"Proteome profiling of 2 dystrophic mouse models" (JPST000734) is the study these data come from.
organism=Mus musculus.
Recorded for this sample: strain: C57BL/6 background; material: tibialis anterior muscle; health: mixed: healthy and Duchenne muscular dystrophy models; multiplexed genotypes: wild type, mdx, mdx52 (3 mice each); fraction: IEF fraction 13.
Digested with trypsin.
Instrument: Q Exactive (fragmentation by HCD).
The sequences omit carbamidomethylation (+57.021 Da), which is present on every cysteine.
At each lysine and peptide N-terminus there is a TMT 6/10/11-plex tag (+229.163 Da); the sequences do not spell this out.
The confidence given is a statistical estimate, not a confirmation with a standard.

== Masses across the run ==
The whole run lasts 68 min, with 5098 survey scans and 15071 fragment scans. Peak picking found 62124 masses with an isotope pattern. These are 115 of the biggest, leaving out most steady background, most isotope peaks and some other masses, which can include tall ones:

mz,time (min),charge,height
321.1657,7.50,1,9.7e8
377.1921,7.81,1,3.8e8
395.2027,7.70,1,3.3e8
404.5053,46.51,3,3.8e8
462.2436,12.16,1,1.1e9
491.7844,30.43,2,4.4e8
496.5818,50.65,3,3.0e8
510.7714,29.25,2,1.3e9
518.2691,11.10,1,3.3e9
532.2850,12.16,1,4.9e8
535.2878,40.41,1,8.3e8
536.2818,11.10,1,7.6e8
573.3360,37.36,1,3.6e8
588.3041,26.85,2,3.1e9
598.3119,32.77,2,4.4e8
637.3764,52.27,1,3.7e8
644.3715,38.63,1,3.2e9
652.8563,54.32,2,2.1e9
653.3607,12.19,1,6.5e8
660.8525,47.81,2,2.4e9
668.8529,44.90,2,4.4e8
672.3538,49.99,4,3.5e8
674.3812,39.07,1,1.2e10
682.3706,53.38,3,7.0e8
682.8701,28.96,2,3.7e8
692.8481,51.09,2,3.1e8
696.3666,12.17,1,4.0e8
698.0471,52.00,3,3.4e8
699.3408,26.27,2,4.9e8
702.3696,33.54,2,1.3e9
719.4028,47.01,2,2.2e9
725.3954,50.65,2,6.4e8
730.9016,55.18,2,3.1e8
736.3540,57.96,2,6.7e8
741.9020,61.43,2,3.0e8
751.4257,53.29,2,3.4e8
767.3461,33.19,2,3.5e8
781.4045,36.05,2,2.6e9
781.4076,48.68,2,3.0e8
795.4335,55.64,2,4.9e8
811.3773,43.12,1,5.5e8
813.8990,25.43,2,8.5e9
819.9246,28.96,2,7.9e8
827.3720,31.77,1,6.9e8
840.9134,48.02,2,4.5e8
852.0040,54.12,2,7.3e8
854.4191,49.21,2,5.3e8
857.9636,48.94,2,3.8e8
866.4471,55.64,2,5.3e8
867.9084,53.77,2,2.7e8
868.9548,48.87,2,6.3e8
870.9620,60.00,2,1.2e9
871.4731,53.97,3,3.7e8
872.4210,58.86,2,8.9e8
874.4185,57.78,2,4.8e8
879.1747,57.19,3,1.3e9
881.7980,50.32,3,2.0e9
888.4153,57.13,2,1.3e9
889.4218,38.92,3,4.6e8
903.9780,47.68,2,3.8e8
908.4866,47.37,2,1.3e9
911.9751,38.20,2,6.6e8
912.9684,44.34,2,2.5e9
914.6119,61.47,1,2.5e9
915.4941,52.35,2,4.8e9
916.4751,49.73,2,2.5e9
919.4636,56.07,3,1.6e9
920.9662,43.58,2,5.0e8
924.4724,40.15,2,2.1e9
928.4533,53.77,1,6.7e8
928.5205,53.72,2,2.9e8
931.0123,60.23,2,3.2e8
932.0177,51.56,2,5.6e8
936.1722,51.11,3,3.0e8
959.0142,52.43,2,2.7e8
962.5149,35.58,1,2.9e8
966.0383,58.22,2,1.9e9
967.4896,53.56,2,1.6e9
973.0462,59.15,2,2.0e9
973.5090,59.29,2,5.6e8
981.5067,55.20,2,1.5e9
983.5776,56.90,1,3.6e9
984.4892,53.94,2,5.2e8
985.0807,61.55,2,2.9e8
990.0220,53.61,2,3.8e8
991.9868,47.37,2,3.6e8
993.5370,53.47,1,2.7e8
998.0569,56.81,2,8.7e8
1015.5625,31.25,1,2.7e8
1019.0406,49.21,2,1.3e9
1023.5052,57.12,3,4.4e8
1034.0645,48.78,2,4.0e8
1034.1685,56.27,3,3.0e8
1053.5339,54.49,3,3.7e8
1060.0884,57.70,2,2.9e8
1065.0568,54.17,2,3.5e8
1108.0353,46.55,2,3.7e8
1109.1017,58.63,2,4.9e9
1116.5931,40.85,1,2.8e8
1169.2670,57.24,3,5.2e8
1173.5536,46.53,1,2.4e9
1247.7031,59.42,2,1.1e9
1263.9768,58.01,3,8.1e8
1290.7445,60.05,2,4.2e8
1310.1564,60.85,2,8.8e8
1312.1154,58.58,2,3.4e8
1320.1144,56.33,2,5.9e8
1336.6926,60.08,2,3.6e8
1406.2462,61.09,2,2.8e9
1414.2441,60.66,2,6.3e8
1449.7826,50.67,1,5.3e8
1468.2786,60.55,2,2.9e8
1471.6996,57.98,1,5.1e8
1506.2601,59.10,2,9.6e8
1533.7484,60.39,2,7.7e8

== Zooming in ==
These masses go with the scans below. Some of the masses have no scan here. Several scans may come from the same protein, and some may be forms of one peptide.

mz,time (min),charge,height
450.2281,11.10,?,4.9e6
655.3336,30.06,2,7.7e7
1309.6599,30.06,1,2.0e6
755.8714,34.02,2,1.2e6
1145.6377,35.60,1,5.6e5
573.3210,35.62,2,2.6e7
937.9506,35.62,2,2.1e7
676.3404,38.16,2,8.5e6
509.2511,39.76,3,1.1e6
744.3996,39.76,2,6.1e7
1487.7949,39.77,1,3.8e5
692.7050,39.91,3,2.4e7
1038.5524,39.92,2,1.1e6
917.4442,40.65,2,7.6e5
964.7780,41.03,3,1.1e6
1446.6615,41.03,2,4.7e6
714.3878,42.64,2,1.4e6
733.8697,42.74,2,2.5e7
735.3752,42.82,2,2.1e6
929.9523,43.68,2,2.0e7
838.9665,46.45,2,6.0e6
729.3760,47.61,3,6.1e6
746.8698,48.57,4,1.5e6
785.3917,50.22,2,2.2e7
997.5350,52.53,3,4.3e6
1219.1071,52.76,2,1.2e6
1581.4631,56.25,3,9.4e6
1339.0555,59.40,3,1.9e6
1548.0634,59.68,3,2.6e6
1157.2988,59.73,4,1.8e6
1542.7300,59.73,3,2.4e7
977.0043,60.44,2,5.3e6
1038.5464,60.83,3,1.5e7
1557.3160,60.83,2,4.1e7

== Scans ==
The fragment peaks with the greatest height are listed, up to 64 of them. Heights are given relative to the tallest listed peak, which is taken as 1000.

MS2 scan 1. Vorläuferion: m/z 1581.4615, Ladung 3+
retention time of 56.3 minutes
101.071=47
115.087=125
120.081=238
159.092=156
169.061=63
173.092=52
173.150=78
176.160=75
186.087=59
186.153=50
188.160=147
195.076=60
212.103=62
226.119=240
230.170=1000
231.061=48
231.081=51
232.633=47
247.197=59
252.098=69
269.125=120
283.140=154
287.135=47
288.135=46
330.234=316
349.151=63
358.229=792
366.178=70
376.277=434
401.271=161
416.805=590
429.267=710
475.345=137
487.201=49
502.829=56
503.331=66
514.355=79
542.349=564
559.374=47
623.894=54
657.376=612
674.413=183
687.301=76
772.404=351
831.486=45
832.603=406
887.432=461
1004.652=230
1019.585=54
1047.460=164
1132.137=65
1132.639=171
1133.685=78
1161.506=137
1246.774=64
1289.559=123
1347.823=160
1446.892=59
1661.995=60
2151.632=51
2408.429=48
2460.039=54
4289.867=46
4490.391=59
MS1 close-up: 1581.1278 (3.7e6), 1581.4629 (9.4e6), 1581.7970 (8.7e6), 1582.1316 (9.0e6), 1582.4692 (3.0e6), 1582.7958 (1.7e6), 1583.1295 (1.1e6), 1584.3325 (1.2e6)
Peptide matches: {"QAIDDDCNQTGQM(ox)TAGLLDWPQGTFASQVTLEGDKVK as its M+1 isotope": "favoured, 65%", "QAIDDDCNQTGQMTAGLLDW(ox)PQGTFASQVTLEGDKVK as its M+1 isotope": "outside chance, 20%", "QAIDDDCNQTGQM(ox)TAGLLDWPQ(deam)GTFASQVTLEGDKVK": "outside chance, 5%"}
Protein: Electron transfer flavoprotein subunit beta (Etfb, Q9DCW4)
Peaks accounted for (best match): Imm-Q at 101.071; Imm-F at 120.081; Imm-W at 159.092; TA internal at 173.092; GQ internal at 186.087; PQ internal at 226.119; intact tag at 230.170; DD internal at 231.061; QTG-H2O internal at 269.125; PQG internal at 283.140; QTG internal at 287.135; a1 at 330.234; b1 at 358.229; y1 at 376.277; a2 at 401.271; y3++ at 416.805; b2 at 429.267; y2 at 475.345; y5++ at 502.829; y5++ isotope at 503.331; a3 at 514.355; b3 at 542.349; y7++ at 623.894; b4 at 657.376; y8++ at 674.413; b5 at 772.404; y3 at 832.603; b6 at 887.432; y5 at 1004.652; y15++ at 1019.585; b7 at 1047.460; y17++ at 1132.137; y17++ isotope at 1132.639; y6 at 1133.685; b8 at 1161.506; y7 at 1246.774; b9 at 1289.559; y8 at 1347.823; y9 at 1446.892; y11 at 1661.995

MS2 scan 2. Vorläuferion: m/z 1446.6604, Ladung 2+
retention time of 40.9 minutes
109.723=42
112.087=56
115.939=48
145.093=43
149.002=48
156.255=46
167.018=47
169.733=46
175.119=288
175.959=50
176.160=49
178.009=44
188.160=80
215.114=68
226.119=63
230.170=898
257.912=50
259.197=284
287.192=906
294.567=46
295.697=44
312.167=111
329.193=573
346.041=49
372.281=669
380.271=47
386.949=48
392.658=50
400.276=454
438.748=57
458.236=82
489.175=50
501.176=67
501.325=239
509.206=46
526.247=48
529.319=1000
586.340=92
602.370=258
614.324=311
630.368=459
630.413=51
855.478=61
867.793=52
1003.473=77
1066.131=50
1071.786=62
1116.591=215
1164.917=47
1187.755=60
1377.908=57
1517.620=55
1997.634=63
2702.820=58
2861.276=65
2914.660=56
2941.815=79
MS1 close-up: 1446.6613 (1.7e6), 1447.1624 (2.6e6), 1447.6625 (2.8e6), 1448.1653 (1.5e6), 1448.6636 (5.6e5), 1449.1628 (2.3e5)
Peptide matches: {"GIETPQCDQSTGQCVCVEGVEGPR": "probable, 90%"}
Protein: Laminin subunit beta-1 (Lamb1, P02469)
Peaks accounted for: Imm-R-NH3 at 112.087; y1 at 175.119; PQ internal at 226.119; intact tag at 230.170; a1 at 259.197; b1 at 287.192; y3-NH3 at 312.167; y3 at 329.193; a2 at 372.281; b2 at 400.276; y4 at 458.236; PQCD internal at 501.176; a3 at 501.325; b3 at 529.319; a4 at 602.370; y6 at 614.324; b4 at 630.368; b6 at 855.478

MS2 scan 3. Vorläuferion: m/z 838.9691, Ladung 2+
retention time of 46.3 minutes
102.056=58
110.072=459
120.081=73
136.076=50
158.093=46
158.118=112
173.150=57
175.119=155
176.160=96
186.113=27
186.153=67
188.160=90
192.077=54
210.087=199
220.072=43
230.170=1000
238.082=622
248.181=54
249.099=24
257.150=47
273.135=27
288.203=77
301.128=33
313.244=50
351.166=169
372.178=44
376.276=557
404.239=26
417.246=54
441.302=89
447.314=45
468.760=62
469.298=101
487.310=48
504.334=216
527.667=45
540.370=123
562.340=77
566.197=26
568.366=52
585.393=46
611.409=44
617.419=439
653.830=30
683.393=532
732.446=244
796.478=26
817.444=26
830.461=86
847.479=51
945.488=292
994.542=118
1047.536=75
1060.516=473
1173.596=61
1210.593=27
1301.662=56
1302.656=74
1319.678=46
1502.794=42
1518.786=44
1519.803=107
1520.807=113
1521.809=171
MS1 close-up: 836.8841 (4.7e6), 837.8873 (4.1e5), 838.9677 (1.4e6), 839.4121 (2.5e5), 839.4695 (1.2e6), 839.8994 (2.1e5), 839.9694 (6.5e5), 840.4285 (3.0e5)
Peptide matches: {"LMRDAEDLQK": "probable, 90%"}
Protein: Apolipoprotein E (Apoe, P08226)
Peaks accounted for: Imm-E at 102.056; intact tag at 230.170; y1 at 376.276; y2-NH3 at 487.310; y2 at 504.334; y3 at 617.419; y4 at 732.446; precursor-NH3++ at 830.461; b6 at 945.488; y7 at 1047.536; b7 at 1060.516; b8 at 1173.596; b9 at 1301.662; b9 isotope at 1302.656

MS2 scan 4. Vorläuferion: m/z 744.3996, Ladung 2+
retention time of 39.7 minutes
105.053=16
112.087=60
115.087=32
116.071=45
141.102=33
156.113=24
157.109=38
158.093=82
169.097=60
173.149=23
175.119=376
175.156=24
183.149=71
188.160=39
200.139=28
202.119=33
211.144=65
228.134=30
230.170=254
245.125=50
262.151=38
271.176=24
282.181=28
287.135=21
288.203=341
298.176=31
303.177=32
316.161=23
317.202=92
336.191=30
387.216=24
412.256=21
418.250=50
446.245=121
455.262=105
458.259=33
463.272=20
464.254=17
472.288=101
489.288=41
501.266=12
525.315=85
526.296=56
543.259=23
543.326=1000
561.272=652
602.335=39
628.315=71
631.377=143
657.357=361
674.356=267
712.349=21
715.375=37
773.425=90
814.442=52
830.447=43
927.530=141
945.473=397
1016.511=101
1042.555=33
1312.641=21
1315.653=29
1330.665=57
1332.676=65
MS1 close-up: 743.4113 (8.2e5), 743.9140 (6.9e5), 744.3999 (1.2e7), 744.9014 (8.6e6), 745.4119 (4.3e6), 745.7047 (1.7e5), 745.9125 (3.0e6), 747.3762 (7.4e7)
Peptide matches: {"SEDIVGDAPLSR": "secure, 99%"}
Protein: Isoform 3 of Titin (Ttn, A2ASS6-3)
Peaks accounted for: Imm-R-NH3 at 112.087; AP-CO internal at 141.102; y1-H2O at 157.109; y1-NH3 at 158.093; AP internal at 169.097; y1 at 175.119; PL-CO internal at 183.149; PL internal at 211.144; intact tag at 230.170; y2-NH3 at 245.125; y2 at 262.151; APL internal at 282.181; PLS internal at 298.176; b1 at 317.202; a2 at 418.250; b2 at 446.245; y4-NH3 at 455.262; y4 at 472.288; y5-H2O at 525.315; y5-NH3 at 526.296; b3-H2O at 543.259; y5 at 543.326; b3 at 561.272; b4 at 674.356; y7 at 715.375; b5 at 773.425; y8 at 814.442; b6 at 830.447; y9 at 927.530; b7 at 945.473; b8 at 1016.511; y10 at 1042.555

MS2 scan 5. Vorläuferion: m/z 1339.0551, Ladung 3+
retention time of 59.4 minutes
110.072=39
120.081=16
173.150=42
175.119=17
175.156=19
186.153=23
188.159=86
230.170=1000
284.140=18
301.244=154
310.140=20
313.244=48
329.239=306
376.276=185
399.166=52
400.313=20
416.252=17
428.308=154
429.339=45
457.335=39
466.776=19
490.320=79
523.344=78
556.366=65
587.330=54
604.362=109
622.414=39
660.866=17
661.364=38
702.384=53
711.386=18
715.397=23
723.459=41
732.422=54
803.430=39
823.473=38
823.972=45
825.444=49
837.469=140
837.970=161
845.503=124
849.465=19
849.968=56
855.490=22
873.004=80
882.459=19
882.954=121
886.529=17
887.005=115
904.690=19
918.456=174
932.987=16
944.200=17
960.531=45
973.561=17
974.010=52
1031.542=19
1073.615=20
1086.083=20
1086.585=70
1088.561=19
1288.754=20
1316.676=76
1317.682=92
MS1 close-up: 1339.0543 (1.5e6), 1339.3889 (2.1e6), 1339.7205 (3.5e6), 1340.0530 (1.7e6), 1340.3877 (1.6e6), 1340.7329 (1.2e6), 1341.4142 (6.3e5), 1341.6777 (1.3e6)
Peptide matches: {"VVQCSDLGLDKVPWDFPPDTTLLDLQNNK": "secure, 99%"}
Protein: Decorin (Dcn, P28654)
Peaks accounted for: Imm-F at 120.081; intact tag at 230.170; PW internal at 284.140; a1 at 301.244; PPD internal at 310.140; b1 at 329.239; y1 at 376.276; PWD internal at 399.166; a2 at 400.313; b2 at 428.308; KV-CO internal at 429.339; KV internal at 457.335; y2 at 490.320; b3 at 556.366; y3-NH3 at 587.330; y3 at 604.362; y4-NH3 at 715.397; y4 at 732.422; b5 at 803.430; b11++ at 837.469; b11++ isotope at 837.970; y5 at 845.503; y13++ at 849.465; b12++ at 887.005; b6 at 918.456; y6 at 960.531; b7 at 1031.542; y7 at 1073.615; b15++ at 1086.083; b8 at 1088.561; b10 at 1316.676; b10 isotope at 1317.682

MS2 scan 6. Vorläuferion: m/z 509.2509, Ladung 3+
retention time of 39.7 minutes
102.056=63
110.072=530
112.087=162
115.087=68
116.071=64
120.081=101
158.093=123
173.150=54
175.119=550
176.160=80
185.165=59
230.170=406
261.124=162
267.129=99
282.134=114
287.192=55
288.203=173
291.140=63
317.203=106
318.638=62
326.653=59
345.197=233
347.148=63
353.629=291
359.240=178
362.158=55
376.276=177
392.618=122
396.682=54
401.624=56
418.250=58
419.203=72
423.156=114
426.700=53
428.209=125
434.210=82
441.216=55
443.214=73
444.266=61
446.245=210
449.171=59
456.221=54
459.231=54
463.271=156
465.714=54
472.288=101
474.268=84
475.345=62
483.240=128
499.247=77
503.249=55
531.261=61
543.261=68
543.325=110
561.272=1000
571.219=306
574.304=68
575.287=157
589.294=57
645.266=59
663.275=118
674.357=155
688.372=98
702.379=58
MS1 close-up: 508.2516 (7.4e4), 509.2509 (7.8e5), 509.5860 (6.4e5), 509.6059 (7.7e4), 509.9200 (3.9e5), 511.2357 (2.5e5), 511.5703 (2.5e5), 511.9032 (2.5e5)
Against scan 4, the neutral mass is about 37.95 Da heavier. Shared peaks include that scan's b1, b2, b3, b4, y1, y4 and y5.
Peptide matches: {"SEDIVGDAPLSR with a calcium ion in place of two protons (+37.947 Da) (unlocalised)": "probable, 90%"}
Protein: Isoform 3 of Titin (Ttn, A2ASS6-3)
Peaks accounted for: Imm-E at 102.056; Imm-R-NH3 at 112.087; y1-NH3 at 158.093; y1 at 175.119; intact tag at 230.170; b1 at 317.203; a2 at 418.250; IVGD(ca) internal at 423.156; y8++ at 426.700; b2 at 446.245; y4 at 472.288; y9++ at 483.240; precursor-H2O+++ at 503.249; b3-H2O at 543.261; y5 at 543.325; b3 at 561.272; b4 at 674.357

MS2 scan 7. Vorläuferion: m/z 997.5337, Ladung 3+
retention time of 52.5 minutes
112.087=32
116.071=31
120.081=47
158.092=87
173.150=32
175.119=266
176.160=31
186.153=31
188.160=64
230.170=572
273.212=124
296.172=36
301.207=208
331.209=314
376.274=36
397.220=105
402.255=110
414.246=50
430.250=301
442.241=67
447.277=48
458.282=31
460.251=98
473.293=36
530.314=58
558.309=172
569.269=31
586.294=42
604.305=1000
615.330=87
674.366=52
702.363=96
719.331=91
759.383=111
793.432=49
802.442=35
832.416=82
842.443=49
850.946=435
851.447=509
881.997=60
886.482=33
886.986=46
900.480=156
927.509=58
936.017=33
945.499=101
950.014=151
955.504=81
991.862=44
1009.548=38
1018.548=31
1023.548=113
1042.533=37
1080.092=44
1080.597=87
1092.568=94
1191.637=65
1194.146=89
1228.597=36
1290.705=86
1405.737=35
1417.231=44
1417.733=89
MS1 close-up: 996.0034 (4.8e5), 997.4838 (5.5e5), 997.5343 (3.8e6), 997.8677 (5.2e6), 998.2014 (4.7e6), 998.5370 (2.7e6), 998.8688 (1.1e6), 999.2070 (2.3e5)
Peptide matches: {"AEQGSGPVSGEKDVVFLIDGSEGVR": "secure, 99%"}
Protein: Collagen alpha-3(VI) chain (Col6a3, E9PWQ3)
Peaks accounted for: Imm-R-NH3 at 112.087; Imm-F at 120.081; y1-NH3 at 158.092; y1 at 175.119; intact tag at 230.170; a1 at 273.212; b1 at 301.207; y3 at 331.209; a2 at 402.255; b2 at 430.250; y4-H2O at 442.241; y4 at 460.251; KD internal at 473.293; a3 at 530.314; b3 at 558.309; y6-H2O at 586.294; y6 at 604.305; b4 at 615.330; a5 at 674.366; b5 at 702.363; y7 at 719.331; b6 at 759.383; b12++ at 793.432; y8 at 832.416; b13++ at 850.946; b13++ isotope at 851.447; y14++ at 881.997; b14++ at 900.480; a8 at 927.509; y9 at 945.499; b15++ at 950.014; b8 at 955.504; precursor-NH3+++ at 991.862; y17-H2O++ at 1009.548; y17++ at 1018.548; b16++ at 1023.548; b9 at 1042.533; b17++ at 1080.092; b17++ isotope at 1080.597; y10 at 1092.568; y11 at 1191.637; b19++ at 1194.146; b11 at 1228.597; y12 at 1290.705; y13 at 1405.737

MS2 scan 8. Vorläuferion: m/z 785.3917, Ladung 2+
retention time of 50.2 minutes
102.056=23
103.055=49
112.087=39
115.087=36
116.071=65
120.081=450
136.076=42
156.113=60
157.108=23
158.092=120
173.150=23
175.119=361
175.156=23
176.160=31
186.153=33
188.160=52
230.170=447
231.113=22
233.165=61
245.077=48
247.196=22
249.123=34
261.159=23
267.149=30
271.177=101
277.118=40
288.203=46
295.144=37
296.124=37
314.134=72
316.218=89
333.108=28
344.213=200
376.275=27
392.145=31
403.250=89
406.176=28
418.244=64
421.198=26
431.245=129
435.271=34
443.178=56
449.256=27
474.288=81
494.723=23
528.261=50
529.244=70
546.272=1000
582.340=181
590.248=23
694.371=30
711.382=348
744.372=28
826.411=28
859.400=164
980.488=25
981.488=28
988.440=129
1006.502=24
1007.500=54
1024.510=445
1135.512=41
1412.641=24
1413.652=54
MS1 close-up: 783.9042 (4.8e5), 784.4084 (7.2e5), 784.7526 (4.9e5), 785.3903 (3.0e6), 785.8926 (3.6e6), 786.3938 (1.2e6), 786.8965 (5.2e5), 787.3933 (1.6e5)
Peptide matches: {"NSDPTDEFFLR": "secure, 99%"}
Protein: Collagen alpha-3(VI) chain (Col6a3, E9PWQ3)
Peaks accounted for: Imm-E at 102.056; Imm-R-NH3 at 112.087; Imm-F at 120.081; y1-H2O at 157.108; y1-NH3 at 158.092; y1 at 175.119; intact tag at 230.170; FL-CO internal at 233.165; DE internal at 245.077; EF-CO internal at 249.123; FL internal at 261.159; FF-CO internal at 267.149; y2-NH3 at 271.177; EF internal at 277.118; y2 at 288.203; FF internal at 295.144; DPT-H2O internal at 296.124; DPT internal at 314.134; a1 at 316.218; b1 at 344.213; DEF internal at 392.145; a2 at 403.250; y3-NH3 at 418.244; b2 at 431.245; y3 at 435.271; PTDE internal at 443.178; b3-H2O at 528.261; b3-NH3 at 529.244; b3 at 546.272; y4 at 582.340; PTDEF internal at 590.248; y5 at 711.382; b5 at 744.372; y6 at 826.411; b6 at 859.400; b7 at 988.440; y8-H2O at 1006.502; y8 at 1024.510; b8 at 1135.512

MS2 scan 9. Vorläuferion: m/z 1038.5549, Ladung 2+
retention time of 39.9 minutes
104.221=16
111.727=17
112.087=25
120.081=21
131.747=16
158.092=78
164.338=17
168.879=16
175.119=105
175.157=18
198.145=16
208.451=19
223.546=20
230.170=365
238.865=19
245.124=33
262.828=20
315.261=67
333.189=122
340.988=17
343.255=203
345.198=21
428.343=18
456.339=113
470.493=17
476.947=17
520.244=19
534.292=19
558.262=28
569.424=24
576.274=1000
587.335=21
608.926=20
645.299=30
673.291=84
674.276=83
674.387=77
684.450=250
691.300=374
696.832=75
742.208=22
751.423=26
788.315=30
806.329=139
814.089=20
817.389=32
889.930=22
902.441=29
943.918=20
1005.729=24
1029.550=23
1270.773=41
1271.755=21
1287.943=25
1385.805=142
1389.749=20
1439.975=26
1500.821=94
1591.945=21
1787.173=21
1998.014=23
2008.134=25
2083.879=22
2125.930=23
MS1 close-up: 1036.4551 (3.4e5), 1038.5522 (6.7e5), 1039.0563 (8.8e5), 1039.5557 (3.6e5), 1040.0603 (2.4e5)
Peptide matches: {"LLLDNKDDN(deam)GGEASR": "secure, 99%"}
Protein: E3 ubiquitin-protein ligase RNF123 (Rnf123, Q5XPI3)
Peaks accounted for: Imm-R-NH3 at 112.087; y1-NH3 at 158.092; y1 at 175.119; intact tag at 230.170; y2-NH3 at 245.124; a1 at 315.261; y3 at 333.189; b1 at 343.255; a2 at 428.343; b2 at 456.339; y6-H2O at 558.262; b3 at 569.424; y6 at 576.274; DNK internal at 587.335; y7-H2O at 673.291; y7-NH3 at 674.276; b4 at 684.450; y7 at 691.300; y11++ at 696.832; y8-H2O at 788.315; y8 at 806.329; precursor-H2O++ at 1029.550; b7 at 1270.773; b8 at 1385.805; b9 at 1500.821

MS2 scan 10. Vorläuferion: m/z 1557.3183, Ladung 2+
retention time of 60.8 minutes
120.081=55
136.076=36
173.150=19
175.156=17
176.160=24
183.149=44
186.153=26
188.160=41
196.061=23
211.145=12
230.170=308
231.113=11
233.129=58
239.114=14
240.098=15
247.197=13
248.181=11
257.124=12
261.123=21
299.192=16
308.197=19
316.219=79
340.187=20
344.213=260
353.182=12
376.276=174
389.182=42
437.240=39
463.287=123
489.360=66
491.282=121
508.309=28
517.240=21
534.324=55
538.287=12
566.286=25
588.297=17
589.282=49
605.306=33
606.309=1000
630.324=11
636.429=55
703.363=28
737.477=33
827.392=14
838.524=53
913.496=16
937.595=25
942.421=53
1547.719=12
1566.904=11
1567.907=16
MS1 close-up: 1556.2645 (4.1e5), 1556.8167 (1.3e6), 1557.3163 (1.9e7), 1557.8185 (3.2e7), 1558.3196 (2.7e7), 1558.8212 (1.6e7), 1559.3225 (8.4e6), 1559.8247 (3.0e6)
Peptide matches: {"NFDPPIEEFNDPYQQLVTTFIK": "secure, 99%"}
Protein: Prenylcysteine oxidase 1 (Pcyox1, Q9CQF9)
Peaks accounted for: Imm-F at 120.081; Imm-Y at 136.076; PI-CO internal at 183.149; PI internal at 211.145; intact tag at 230.170; PY-CO internal at 233.129; QQ internal at 257.124; PY internal at 261.123; PPI internal at 308.197; a1 at 316.219; PIE internal at 340.187; b1 at 344.213; y1 at 376.276; PYQ internal at 389.182; PPIE internal at 437.240; a2 at 463.287; y2 at 489.360; b2 at 491.282; PYQQ internal at 517.240; PPIEE internal at 566.286; b3-H2O at 588.297; b3-NH3 at 589.282; b3 at 606.309; PYQQL internal at 630.324; y3 at 636.429; b4 at 703.363; y4 at 737.477; y5 at 838.524; b6 at 913.496; y6 at 937.595; b11 at 1547.719; y11 at 1566.904; y11 isotope at 1567.907

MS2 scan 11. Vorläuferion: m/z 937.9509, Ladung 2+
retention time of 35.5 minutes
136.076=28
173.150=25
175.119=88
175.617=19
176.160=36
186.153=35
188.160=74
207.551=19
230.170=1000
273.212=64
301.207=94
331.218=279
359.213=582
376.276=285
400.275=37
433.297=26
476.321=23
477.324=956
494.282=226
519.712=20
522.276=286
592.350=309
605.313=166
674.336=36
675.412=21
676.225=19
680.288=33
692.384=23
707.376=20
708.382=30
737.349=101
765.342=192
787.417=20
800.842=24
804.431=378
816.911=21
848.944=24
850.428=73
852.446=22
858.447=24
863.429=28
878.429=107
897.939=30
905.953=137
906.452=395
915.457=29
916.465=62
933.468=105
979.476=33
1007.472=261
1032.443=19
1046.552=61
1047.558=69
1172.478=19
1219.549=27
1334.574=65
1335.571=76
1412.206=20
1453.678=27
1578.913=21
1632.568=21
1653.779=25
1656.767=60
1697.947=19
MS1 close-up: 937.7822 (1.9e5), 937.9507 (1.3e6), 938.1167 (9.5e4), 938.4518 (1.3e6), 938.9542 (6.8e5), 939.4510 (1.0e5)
Peptide matches: {"EYM(ox)CIEPDDTK": "secure, 99%"}
Protein: Isoform 3 of Titin (Ttn, A2ASS6-3) (or a close relative)
Peaks accounted for: Imm-Y at 136.076; intact tag at 230.170; a1 at 331.218; b1 at 359.213; y1 at 376.276; y2 at 477.324; a2 at 494.282; b2 at 522.276; y3 at 592.350; b3-CH4SO at 605.313; y4 at 707.376; b4-CH4SO at 765.342; y5 at 804.431; b5-CH4SO at 878.429; precursor-CH4SO++ at 905.953; y6-H2O at 915.457; y6 at 933.468; b6-CH4SO at 1007.472; y7 at 1046.552; y7 isotope at 1047.558; b8-CH4SO at 1219.549; b9-CH4SO at 1334.574; b9-CH4SO isotope at 1335.571

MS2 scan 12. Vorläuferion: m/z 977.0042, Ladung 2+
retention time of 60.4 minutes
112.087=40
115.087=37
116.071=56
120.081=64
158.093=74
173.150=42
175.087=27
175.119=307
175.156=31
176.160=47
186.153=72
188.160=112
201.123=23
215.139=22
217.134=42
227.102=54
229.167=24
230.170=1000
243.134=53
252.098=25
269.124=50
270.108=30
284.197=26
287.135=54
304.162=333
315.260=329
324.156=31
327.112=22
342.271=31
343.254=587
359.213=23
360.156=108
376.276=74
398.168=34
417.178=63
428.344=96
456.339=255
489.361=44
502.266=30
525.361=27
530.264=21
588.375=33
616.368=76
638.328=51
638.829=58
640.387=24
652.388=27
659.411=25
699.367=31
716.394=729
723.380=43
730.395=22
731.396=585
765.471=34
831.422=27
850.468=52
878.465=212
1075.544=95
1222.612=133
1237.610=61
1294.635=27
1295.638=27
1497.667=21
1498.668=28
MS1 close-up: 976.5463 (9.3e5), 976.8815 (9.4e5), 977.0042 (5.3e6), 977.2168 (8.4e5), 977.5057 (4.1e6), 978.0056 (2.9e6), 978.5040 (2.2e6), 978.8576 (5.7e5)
Peptide matches: {"LICDFPFDGLLEER": "secure, 99%"}
Protein: Vam6/Vps39-like protein (Vps39, Q8R5L3)
Peaks accounted for: Imm-R-NH3 at 112.087; Imm-F at 120.081; y1-NH3 at 158.093; y1 at 175.119; LE-CO internal at 215.139; intact tag at 230.170; LE internal at 243.134; GLL internal at 284.197; y2-NH3 at 287.135; y2 at 304.162; a1 at 315.260; b1 at 343.254; DFP internal at 360.156; PFDG internal at 417.178; a2 at 428.344; b2 at 456.339; PFDGL internal at 530.264; a3 at 588.375; b3 at 616.368; y6-NH3 at 699.367; y6 at 716.394; b4 at 731.396; y7 at 831.422; a5 at 850.468; b5 at 878.465; y9 at 1075.544; y10 at 1222.612; b8 at 1237.610; b9 at 1294.635; b9 isotope at 1295.638; y12 at 1497.667; y12 isotope at 1498.668

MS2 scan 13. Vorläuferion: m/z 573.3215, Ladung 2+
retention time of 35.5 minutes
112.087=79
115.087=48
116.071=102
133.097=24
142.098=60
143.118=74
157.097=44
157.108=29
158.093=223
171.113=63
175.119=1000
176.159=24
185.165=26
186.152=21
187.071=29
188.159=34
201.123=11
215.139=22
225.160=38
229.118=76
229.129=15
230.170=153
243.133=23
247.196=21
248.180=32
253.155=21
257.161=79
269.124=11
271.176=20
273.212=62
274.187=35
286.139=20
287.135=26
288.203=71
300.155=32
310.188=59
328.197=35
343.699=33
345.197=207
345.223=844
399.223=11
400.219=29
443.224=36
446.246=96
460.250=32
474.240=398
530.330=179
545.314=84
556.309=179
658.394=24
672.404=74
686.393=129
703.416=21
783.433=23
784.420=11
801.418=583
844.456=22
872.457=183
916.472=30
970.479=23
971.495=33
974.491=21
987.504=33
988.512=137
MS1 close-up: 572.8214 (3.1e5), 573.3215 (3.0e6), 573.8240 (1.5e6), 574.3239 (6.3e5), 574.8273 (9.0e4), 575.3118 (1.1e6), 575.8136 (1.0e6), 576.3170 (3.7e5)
Peptide matches: {"DEVIDAVR": "secure, 99%"}
Protein: Collagen alpha-1(XIV) chain (Col14a1, Q80X19)
Peaks accounted for: Imm-R-NH3 at 112.087; AV-CO internal at 143.118; y1-H2O at 157.108; y1-NH3 at 158.093; AV internal at 171.113; y1 at 175.119; DA internal at 187.071; EV-CO internal at 201.123; EV internal at 229.118; intact tag at 230.170; y2-NH3 at 257.161; y2 at 274.187; DAV internal at 286.139; IDA internal at 300.155; y3-NH3 at 328.197; b1 at 345.197; y3 at 345.223; VIDA internal at 399.223; y4-NH3 at 443.224; a2 at 446.246; y4 at 460.250; b2 at 474.240; a3 at 545.314; y5-NH3 at 556.309; a4 at 658.394; y6 at 672.404; b4 at 686.393; y7-H2O at 783.433; y7-NH3 at 784.420; b5 at 801.418; a6 at 844.456; b6 at 872.457

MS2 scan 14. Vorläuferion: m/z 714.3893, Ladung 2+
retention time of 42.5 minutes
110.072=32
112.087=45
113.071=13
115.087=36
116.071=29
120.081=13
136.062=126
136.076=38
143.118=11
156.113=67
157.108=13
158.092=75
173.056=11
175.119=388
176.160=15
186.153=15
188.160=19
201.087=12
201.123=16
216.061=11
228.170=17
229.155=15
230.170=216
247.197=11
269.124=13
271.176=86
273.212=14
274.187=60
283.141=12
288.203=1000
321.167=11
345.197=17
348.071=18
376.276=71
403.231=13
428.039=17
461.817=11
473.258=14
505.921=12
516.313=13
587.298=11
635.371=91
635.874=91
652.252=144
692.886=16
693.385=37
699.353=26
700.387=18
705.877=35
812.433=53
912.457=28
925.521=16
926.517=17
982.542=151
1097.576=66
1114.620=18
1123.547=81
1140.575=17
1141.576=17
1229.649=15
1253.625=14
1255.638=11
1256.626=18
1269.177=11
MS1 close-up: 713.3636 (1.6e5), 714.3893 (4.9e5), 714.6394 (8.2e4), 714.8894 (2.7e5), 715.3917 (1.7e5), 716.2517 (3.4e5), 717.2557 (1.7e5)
Peptide matches: {"QDNLPDIEVR": "secure, 99%"}
Protein: Keratin-like protein KRT222 (Krt222, Q8CCX5) (or a close relative)
Peaks accounted for: Imm-R-NH3 at 112.087; y1-H2O at 157.108; y1-NH3 at 158.092; y1 at 175.119; intact tag at 230.170; y2 at 274.187; y3 at 403.231; b2 at 473.258; y4 at 516.313; b3 at 587.298; b4 at 700.387; precursor-NH3++ at 705.877; b6 at 912.457

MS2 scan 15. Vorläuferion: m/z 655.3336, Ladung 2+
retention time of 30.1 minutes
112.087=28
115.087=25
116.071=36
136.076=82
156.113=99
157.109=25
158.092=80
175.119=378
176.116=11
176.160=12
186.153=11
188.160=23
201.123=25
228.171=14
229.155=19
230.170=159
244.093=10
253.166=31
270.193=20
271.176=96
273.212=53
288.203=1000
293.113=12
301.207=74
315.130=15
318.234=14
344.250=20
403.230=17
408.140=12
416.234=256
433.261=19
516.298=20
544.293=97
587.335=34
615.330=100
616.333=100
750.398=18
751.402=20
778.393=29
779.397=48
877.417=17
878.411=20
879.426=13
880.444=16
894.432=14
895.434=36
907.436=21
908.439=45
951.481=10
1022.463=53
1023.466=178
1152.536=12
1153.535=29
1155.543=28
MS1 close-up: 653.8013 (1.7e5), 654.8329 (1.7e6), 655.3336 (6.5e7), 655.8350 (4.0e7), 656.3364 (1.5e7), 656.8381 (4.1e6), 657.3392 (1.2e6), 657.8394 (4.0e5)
Peptide matches: {"ADQAYEDIR": "secure, 99%"}
Protein: Coronin-6 (Coro6, Q920M5)
Peaks accounted for: Imm-R-NH3 at 112.087; Imm-Y at 136.076; y1-H2O at 157.109; y1-NH3 at 158.092; y1 at 175.119; intact tag at 230.170; DQ internal at 244.093; y2-H2O at 270.193; y2-NH3 at 271.176; a1 at 273.212; y2 at 288.203; YE internal at 293.113; b1 at 301.207; DQA internal at 315.130; y3 at 403.230; YED internal at 408.140; b2 at 416.234; a3 at 516.298; b3 at 544.293; a4 at 587.335; b4 at 615.330; a5 at 750.398; b5 at 778.393; y7 at 894.432; b6 at 907.436; b7 at 1022.463

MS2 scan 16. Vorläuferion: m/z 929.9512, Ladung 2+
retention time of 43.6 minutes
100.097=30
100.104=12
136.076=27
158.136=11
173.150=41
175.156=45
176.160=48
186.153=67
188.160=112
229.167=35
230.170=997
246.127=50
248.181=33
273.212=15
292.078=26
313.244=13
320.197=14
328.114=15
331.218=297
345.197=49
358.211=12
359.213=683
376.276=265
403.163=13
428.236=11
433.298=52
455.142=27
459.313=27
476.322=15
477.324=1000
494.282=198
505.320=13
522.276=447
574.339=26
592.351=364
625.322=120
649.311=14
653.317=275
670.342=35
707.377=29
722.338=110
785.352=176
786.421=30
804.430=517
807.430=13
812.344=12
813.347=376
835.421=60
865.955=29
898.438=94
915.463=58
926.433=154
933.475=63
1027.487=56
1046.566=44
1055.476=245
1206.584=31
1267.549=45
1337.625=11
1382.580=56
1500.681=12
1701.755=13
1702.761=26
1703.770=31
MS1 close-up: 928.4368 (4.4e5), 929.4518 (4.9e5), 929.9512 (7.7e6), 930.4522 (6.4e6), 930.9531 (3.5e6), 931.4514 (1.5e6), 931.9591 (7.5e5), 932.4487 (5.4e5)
Compared with scan 11, this peptide measures about 16.00 Da lighter. Recurring here: that scan's b2, y1, y2, y3, y4, y5, y6 and y7.
Peptide matches: {"EYMCIEPDDTK": "secure, 99%"}
Protein: Isoform 3 of Titin (Ttn, A2ASS6-3) (or a close relative)
Peaks accounted for: Imm-Y at 136.076; intact tag at 230.170; MC internal at 292.078; PDD internal at 328.114; a1 at 331.218; b1 at 359.213; y1 at 376.276; CIE internal at 403.163; YMC internal at 455.142; y2-H2O at 459.313; y2 at 477.324; a2 at 494.282; b2 at 522.276; y3-H2O at 574.339; y3 at 592.351; a3 at 625.322; b3 at 653.317; y4 at 707.377; a4 at 785.352; y5-H2O at 786.421; y5 at 804.430; b4 at 813.347; a5 at 898.438; y6-H2O at 915.463; b5 at 926.433; y6 at 933.475; y7 at 1046.566; b6 at 1055.476; y8 at 1206.584; b8 at 1267.549; y9 at 1337.625; b9 at 1382.580; y10 at 1500.681

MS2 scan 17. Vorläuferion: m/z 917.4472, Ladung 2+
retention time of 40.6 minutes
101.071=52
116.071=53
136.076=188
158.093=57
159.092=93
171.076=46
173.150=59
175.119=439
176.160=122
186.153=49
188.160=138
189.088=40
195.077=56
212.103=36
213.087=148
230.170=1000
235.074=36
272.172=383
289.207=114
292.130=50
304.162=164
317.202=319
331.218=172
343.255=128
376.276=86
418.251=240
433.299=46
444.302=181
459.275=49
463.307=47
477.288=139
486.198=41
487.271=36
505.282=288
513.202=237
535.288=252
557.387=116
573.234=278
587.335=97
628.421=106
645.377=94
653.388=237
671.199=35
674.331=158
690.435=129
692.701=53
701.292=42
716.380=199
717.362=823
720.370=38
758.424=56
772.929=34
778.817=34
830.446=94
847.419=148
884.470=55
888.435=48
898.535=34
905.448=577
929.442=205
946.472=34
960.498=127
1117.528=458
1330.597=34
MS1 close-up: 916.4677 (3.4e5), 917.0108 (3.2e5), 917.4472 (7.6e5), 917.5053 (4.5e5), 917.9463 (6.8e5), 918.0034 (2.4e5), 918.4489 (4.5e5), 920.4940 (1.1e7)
Peptide matches: {"STSPDPDWSSQLER": "secure, 99%"}
Protein: Synaptopodin-2 (Synpo2, Q91YE8)
Peaks accounted for: Imm-Q at 101.071; y1-NH3 at 158.093; Imm-W at 159.092; TS-H2O internal at 171.076; y1 at 175.119; TS internal at 189.088; PD internal at 213.087; intact tag at 230.170; a1 at 289.207; y2 at 304.162; b1 at 317.202; b2 at 418.251; a3 at 477.288; PDWS internal at 486.198; b3-H2O at 487.271; b3 at 505.282; PDWSS internal at 573.234; PDWSSQ internal at 701.292; b5 at 717.362; y7 at 905.448; b7 at 929.442; y9 at 1117.528

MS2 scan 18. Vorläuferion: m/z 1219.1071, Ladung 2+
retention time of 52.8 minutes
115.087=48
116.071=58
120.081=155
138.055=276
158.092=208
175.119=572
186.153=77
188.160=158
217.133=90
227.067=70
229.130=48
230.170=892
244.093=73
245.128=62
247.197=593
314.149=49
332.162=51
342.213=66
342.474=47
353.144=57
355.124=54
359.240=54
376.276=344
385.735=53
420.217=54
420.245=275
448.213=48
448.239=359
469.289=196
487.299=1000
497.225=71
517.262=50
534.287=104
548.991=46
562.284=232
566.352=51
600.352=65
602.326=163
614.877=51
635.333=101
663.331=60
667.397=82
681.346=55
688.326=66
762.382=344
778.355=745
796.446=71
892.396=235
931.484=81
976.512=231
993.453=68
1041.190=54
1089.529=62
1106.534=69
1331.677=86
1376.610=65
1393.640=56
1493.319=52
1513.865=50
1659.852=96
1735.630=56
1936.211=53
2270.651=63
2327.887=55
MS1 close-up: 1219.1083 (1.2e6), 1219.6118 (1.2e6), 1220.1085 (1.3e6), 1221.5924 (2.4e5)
Peptide matches: {"W(diox)NTDNTLGTEITVEDQLAR": "probable, 90%"}
Protein: Non-selective voltage-gated ion channel VDAC1 (Vdac1, Q60932)
Peaks accounted for: y1-NH3 at 158.092; y1 at 175.119; y2-NH3 at 229.130; intact tag at 230.170; DQ internal at 244.093; y3-NH3 at 342.213; y3 at 359.240; a1 at 420.245; b1 at 448.239; y4-H2O at 469.289; y4 at 487.299; a2 at 534.287; b2 at 562.284; y5 at 602.326; a3 at 635.333; b3 at 663.331; b4 at 778.355; b5 at 892.396; y8 at 931.484; b6 at 993.453; b7 at 1106.534; y12 at 1331.677; b10-NH3 at 1376.610; b10 at 1393.640; y15 at 1659.852

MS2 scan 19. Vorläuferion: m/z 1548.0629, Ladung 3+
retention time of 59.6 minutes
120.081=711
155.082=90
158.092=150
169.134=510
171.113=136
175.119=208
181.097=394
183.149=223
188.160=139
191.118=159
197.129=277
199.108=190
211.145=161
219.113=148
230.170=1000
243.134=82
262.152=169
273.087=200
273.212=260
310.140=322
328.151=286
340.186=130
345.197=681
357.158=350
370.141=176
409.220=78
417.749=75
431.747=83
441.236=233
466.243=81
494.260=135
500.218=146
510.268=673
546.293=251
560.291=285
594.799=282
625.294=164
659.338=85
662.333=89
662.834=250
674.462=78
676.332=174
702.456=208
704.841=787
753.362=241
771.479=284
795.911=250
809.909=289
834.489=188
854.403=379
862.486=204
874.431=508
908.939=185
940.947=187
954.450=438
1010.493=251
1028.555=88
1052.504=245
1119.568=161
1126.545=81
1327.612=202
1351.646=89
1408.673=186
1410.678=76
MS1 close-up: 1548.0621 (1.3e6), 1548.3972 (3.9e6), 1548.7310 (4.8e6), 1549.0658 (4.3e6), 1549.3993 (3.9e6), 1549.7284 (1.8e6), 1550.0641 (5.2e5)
Peptide matches: {"DKCPCCYGP(ox)LECPVFPTELAFALDTSEGVTQDTFSR": "outside chance, 10%", "DKCPCCYGPLECP(ox)VFPTELAFALDTSEGVTQDTFSR": "outside chance, 10%", "DKCPCCYGPLECPVFP(ox)TELAFALDTSEGVTQDTFSR": "outside chance, 10%", "another sequence or form": "favoured, 70%"}
Localization is not certain.
Protein: Collagen alpha-3(VI) chain (Col6a3, E9PWQ3), if the peptide is right
Peaks accounted for (best match): Imm-F at 120.081; y1-NH3 at 158.092; y1 at 175.119; intact tag at 230.170; y2 at 262.152; PTE-H2O internal at 310.140; PTE internal at 328.151; b1 at 345.197; CPV internal at 357.158; y3 at 409.220; b3++ at 431.747; PTEL internal at 441.236; LECP internal at 500.218; y4 at 510.268; b5++ at 560.291; y5 at 625.294; PTELAF internal at 659.338; a2 at 674.462; b2 at 702.456; a3 at 834.489; y7 at 854.403; b3 at 862.486; y9 at 1010.493; b5 at 1119.568; y12 at 1327.612

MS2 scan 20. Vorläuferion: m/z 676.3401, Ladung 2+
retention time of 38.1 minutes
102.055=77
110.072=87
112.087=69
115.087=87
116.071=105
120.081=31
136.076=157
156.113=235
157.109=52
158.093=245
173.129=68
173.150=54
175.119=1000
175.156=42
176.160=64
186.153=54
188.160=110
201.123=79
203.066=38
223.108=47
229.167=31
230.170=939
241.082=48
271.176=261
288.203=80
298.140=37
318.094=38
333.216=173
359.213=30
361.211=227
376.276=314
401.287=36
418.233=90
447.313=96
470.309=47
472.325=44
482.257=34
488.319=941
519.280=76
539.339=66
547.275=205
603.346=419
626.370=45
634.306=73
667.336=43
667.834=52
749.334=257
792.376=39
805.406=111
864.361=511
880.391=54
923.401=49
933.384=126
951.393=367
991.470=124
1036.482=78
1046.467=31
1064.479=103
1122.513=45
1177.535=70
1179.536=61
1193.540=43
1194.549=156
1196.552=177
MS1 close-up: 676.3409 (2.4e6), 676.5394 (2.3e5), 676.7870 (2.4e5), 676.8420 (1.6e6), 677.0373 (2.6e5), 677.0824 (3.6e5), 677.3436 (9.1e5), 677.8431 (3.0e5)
Peptide matches: {"MGESDDSILR": "secure, 99%"}
Protein: Small ribosomal subunit protein eS21 (Rps21, Q9CQR2)
Peaks accounted for: Imm-E at 102.055; Imm-R-NH3 at 112.087; y1-H2O at 157.109; y1-NH3 at 158.093; SI-CO internal at 173.129; y1 at 175.119; SI internal at 201.123; SD internal at 203.066; intact tag at 230.170; y2-NH3 at 271.176; y2 at 288.203; SDD internal at 318.094; a1 at 333.216; b1 at 361.211; y3 at 401.287; b2 at 418.233; y4-H2O at 470.309; y4 at 488.319; a3 at 519.280; b3 at 547.275; y5 at 603.346; b4 at 634.306; precursor-H2O++ at 667.336; precursor-NH3++ at 667.834; b5 at 749.334; y7 at 805.406; b6 at 864.361; a7 at 923.401; b7-H2O at 933.384; b7 at 951.393; y9 at 991.470; a8 at 1036.482; b8-H2O at 1046.467; b8 at 1064.479

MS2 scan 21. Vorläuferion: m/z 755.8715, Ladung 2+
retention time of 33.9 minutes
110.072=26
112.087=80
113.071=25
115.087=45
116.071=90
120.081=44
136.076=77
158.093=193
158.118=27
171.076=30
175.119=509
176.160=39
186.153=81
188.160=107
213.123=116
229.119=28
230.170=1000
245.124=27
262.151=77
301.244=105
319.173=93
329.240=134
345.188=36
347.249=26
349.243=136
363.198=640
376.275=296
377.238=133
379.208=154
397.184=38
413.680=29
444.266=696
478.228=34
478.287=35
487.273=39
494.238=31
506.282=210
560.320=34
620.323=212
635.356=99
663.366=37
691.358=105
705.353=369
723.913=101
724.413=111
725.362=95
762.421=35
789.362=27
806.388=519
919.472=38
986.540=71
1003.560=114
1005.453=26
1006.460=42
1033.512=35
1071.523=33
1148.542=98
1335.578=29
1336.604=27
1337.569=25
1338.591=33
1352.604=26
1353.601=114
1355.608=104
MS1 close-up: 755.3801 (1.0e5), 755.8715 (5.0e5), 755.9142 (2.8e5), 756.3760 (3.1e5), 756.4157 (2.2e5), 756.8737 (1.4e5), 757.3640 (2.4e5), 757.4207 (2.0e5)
Peptide matches: {"FENADLNDTSR": "secure, 99%"}
Protein: BCAS3 microtubule associated cell migration factor (Bcas3, Q8CCN5)
Peaks accounted for: Imm-R-NH3 at 112.087; Imm-F at 120.081; y1-NH3 at 158.093; y1 at 175.119; DL internal at 229.119; intact tag at 230.170; y2-NH3 at 245.124; y2 at 262.151; y3-H2O at 345.188; a1 at 349.243; y3 at 363.198; b1 at 377.238; y4 at 478.228; a2 at 478.287; b2 at 506.282; b3 at 620.323; a4 at 663.366; b4 at 691.358; y6 at 705.353; b5-NH3 at 789.362; b5 at 806.388; b6 at 919.472; y9 at 1005.453; b7 at 1033.512; b8 at 1148.542

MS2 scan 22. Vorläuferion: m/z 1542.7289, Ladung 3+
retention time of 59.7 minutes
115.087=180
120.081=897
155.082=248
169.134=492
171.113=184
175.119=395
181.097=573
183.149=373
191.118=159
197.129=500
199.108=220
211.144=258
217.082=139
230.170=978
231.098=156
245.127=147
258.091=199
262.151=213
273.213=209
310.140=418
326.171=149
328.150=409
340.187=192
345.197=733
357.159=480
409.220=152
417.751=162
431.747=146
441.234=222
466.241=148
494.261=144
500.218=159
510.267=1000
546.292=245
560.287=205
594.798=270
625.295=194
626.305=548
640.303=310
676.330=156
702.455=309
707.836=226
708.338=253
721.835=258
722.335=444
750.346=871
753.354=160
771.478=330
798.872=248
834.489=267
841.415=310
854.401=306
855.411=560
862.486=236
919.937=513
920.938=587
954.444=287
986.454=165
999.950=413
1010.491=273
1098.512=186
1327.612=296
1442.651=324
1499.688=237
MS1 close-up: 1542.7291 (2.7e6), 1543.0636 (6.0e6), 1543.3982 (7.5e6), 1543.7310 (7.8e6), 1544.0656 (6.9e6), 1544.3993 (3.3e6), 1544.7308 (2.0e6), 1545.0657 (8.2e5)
Peptide matches: {"DKCPCCYGPLECPVFPTELAFALDTSEGVTQDTFSR": "secure, 99%"}
Protein: Collagen alpha-3(VI) chain (Col6a3, E9PWQ3)
Peaks accounted for: Imm-F at 120.081; GP internal at 155.082; PV-CO internal at 169.134; PT-CO internal at 171.113; y1 at 175.119; PT-H2O internal at 181.097; PL-CO internal at 183.149; PV internal at 197.129; PT internal at 199.108; PL internal at 211.144; DT internal at 217.082; intact tag at 230.170; TE internal at 231.098; y2-NH3 at 245.127; CP internal at 258.091; y2 at 262.151; PTE-H2O internal at 310.140; PTE internal at 328.150; PLE internal at 340.187; b1 at 345.197; CPV internal at 357.159; y3 at 409.220; b3++ at 431.747; PTEL internal at 441.234; PLEC internal at 500.218; y4 at 510.267; b5++ at 560.287; y5 at 625.295; b6++ at 640.303; b2 at 702.455; b7++ at 721.835; b7++ isotope at 722.335; b8++ at 750.346; y6 at 753.354; b9++ at 798.872; a3 at 834.489; y7 at 854.401; b10++ at 855.411; b3 at 862.486; b11++ at 919.937; b12++ at 999.950; y9 at 1010.491; y12 at 1327.612; b7 at 1442.651; b8 at 1499.688

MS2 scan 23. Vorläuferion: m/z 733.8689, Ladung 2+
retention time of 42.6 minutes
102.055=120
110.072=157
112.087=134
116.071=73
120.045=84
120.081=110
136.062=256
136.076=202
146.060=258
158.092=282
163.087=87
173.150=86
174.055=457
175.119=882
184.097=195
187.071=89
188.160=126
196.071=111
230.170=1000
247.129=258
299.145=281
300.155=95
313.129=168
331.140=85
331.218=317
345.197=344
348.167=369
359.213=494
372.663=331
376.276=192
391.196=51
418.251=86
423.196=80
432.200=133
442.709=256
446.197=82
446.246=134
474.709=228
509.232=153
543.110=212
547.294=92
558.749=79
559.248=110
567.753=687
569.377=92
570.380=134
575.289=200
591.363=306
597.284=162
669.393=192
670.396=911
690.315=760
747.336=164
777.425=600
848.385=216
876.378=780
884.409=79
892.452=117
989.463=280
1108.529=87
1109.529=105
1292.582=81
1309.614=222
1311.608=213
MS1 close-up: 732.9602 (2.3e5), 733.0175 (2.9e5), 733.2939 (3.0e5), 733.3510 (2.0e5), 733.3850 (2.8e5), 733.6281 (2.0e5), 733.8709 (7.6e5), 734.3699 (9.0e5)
Peptide matches: {"ESEDGELLW(kyn)R": "probable, 90%"}
Protein: Regulator of microtubule dynamics protein 1 (Rmdn1, Q9DCV4)
Peaks accounted for: Imm-E at 102.055; Imm-R-NH3 at 112.087; y1-NH3 at 158.092; y1 at 175.119; intact tag at 230.170; GEL internal at 300.155; a1 at 331.218; y2-NH3 at 348.167; b1 at 359.213; a2 at 418.251; b2 at 446.246; a3 at 547.294; b3 at 575.289; y4 at 591.363; b4 at 690.315; b5 at 747.336; y6 at 777.425; a6 at 848.385; b6 at 876.378; y7 at 892.452; b7 at 989.463; y9 at 1108.529; y9 isotope at 1109.529

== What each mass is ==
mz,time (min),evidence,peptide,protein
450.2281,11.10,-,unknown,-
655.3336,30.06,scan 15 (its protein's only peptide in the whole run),ADQAYEDIR,Coro6 (rests on one peptide)
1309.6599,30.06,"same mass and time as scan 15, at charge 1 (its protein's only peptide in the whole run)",ADQAYEDIR,Coro6 (rests on one peptide)
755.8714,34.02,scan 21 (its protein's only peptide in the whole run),FENADLNDTSR,Bcas3 (rests on one peptide)
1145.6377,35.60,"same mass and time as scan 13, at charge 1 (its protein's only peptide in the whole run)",DEVIDAVR,Col14a1 (rests on one peptide)
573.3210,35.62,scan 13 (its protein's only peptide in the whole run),DEVIDAVR,Col14a1 (rests on one peptide)
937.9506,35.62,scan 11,EYM(ox)CIEPDDTK,Ttn (or a close relative)
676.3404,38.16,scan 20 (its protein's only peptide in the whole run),MGESDDSILR,Rps21 (rests on one peptide)
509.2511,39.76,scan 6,"SEDIVGDAPLSR plus a calcium ion in place of two protons (+37.947 Da), site not determined",Ttn
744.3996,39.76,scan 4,SEDIVGDAPLSR,Ttn
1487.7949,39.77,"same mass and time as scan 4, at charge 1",SEDIVGDAPLSR,Ttn
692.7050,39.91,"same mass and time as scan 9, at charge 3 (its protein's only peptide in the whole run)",LLLDNKDDN(deam)GGEASR,Rnf123 (rests on one peptide)
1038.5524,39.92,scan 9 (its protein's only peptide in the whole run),LLLDNKDDN(deam)GGEASR,Rnf123 (rests on one peptide)
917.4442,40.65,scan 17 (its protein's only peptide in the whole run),STSPDPDWSSQLER,Synpo2 (rests on one peptide)
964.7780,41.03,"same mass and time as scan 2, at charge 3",GIETPQCDQSTGQCVCVEGVEGPR,Lamb1
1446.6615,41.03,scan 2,GIETPQCDQSTGQCVCVEGVEGPR,Lamb1
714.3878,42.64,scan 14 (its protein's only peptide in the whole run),QDNLPDIEVR,Krt222 (or a close relative) (rests on one peptide)
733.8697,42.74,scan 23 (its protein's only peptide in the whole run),ESEDGELLW(kyn)R,Rmdn1 (rests on one peptide)
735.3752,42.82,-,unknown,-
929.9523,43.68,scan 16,EYMCIEPDDTK,Ttn (or a close relative)
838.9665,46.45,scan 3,LMRDAEDLQK,Apoe
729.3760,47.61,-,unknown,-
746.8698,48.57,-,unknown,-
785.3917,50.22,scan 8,NSDPTDEFFLR,Col6a3
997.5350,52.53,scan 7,AEQGSGPVSGEKDVVFLIDGSEGVR,Col6a3
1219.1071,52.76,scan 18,W(diox)NTDNTLGTEITVEDQLAR,Vdac1
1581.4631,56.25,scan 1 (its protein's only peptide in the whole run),QAIDDDCNQTGQM(ox)TAGLLDWPQGTFASQVTLEGDKVK as its M+1 isotope (modification uncertain),Etfb (rests on one peptide)
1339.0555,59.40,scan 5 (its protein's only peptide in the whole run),VVQCSDLGLDKVPWDFPPDTTLLDLQNNK,Dcn (rests on one peptide)
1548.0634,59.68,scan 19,DKCPCCYGP(ox)LECPVFPTELAFALDTSEGVTQDTFSR (only a guess),"Col6a3, if the peptide is right"
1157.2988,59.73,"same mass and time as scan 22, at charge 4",DKCPCCYGPLECPVFPTELAFALDTSEGVTQDTFSR,Col6a3
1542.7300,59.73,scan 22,DKCPCCYGPLECPVFPTELAFALDTSEGVTQDTFSR,Col6a3
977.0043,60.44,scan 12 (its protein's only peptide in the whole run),LICDFPFDGLLEER,Vps39 (rests on one peptide)
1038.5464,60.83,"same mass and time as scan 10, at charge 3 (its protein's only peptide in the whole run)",NFDPPIEEFNDPYQQLVTTFIK,Pcyox1 (rests on one peptide)
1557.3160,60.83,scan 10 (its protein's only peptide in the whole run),NFDPPIEEFNDPYQQLVTTFIK,Pcyox1 (rests on one peptide)

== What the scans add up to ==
- Scans 4, 6, 11 and 16: 2 peptides of Isoform 3 of Titin (Ttn, A2ASS6-3). These scans cover residues 3693-3704 and 5320-5330 of its 5508 residues. 1 of the peptides could also come from a close relative.
- Scans 7, 8 and 22: 3 peptides of Collagen alpha-3(VI) chain (Col6a3, E9PWQ3). These scans cover residues 1014-1038, 1681-1691 and 2382-2417 of its 3284 residues. Scan 19 may belong here too.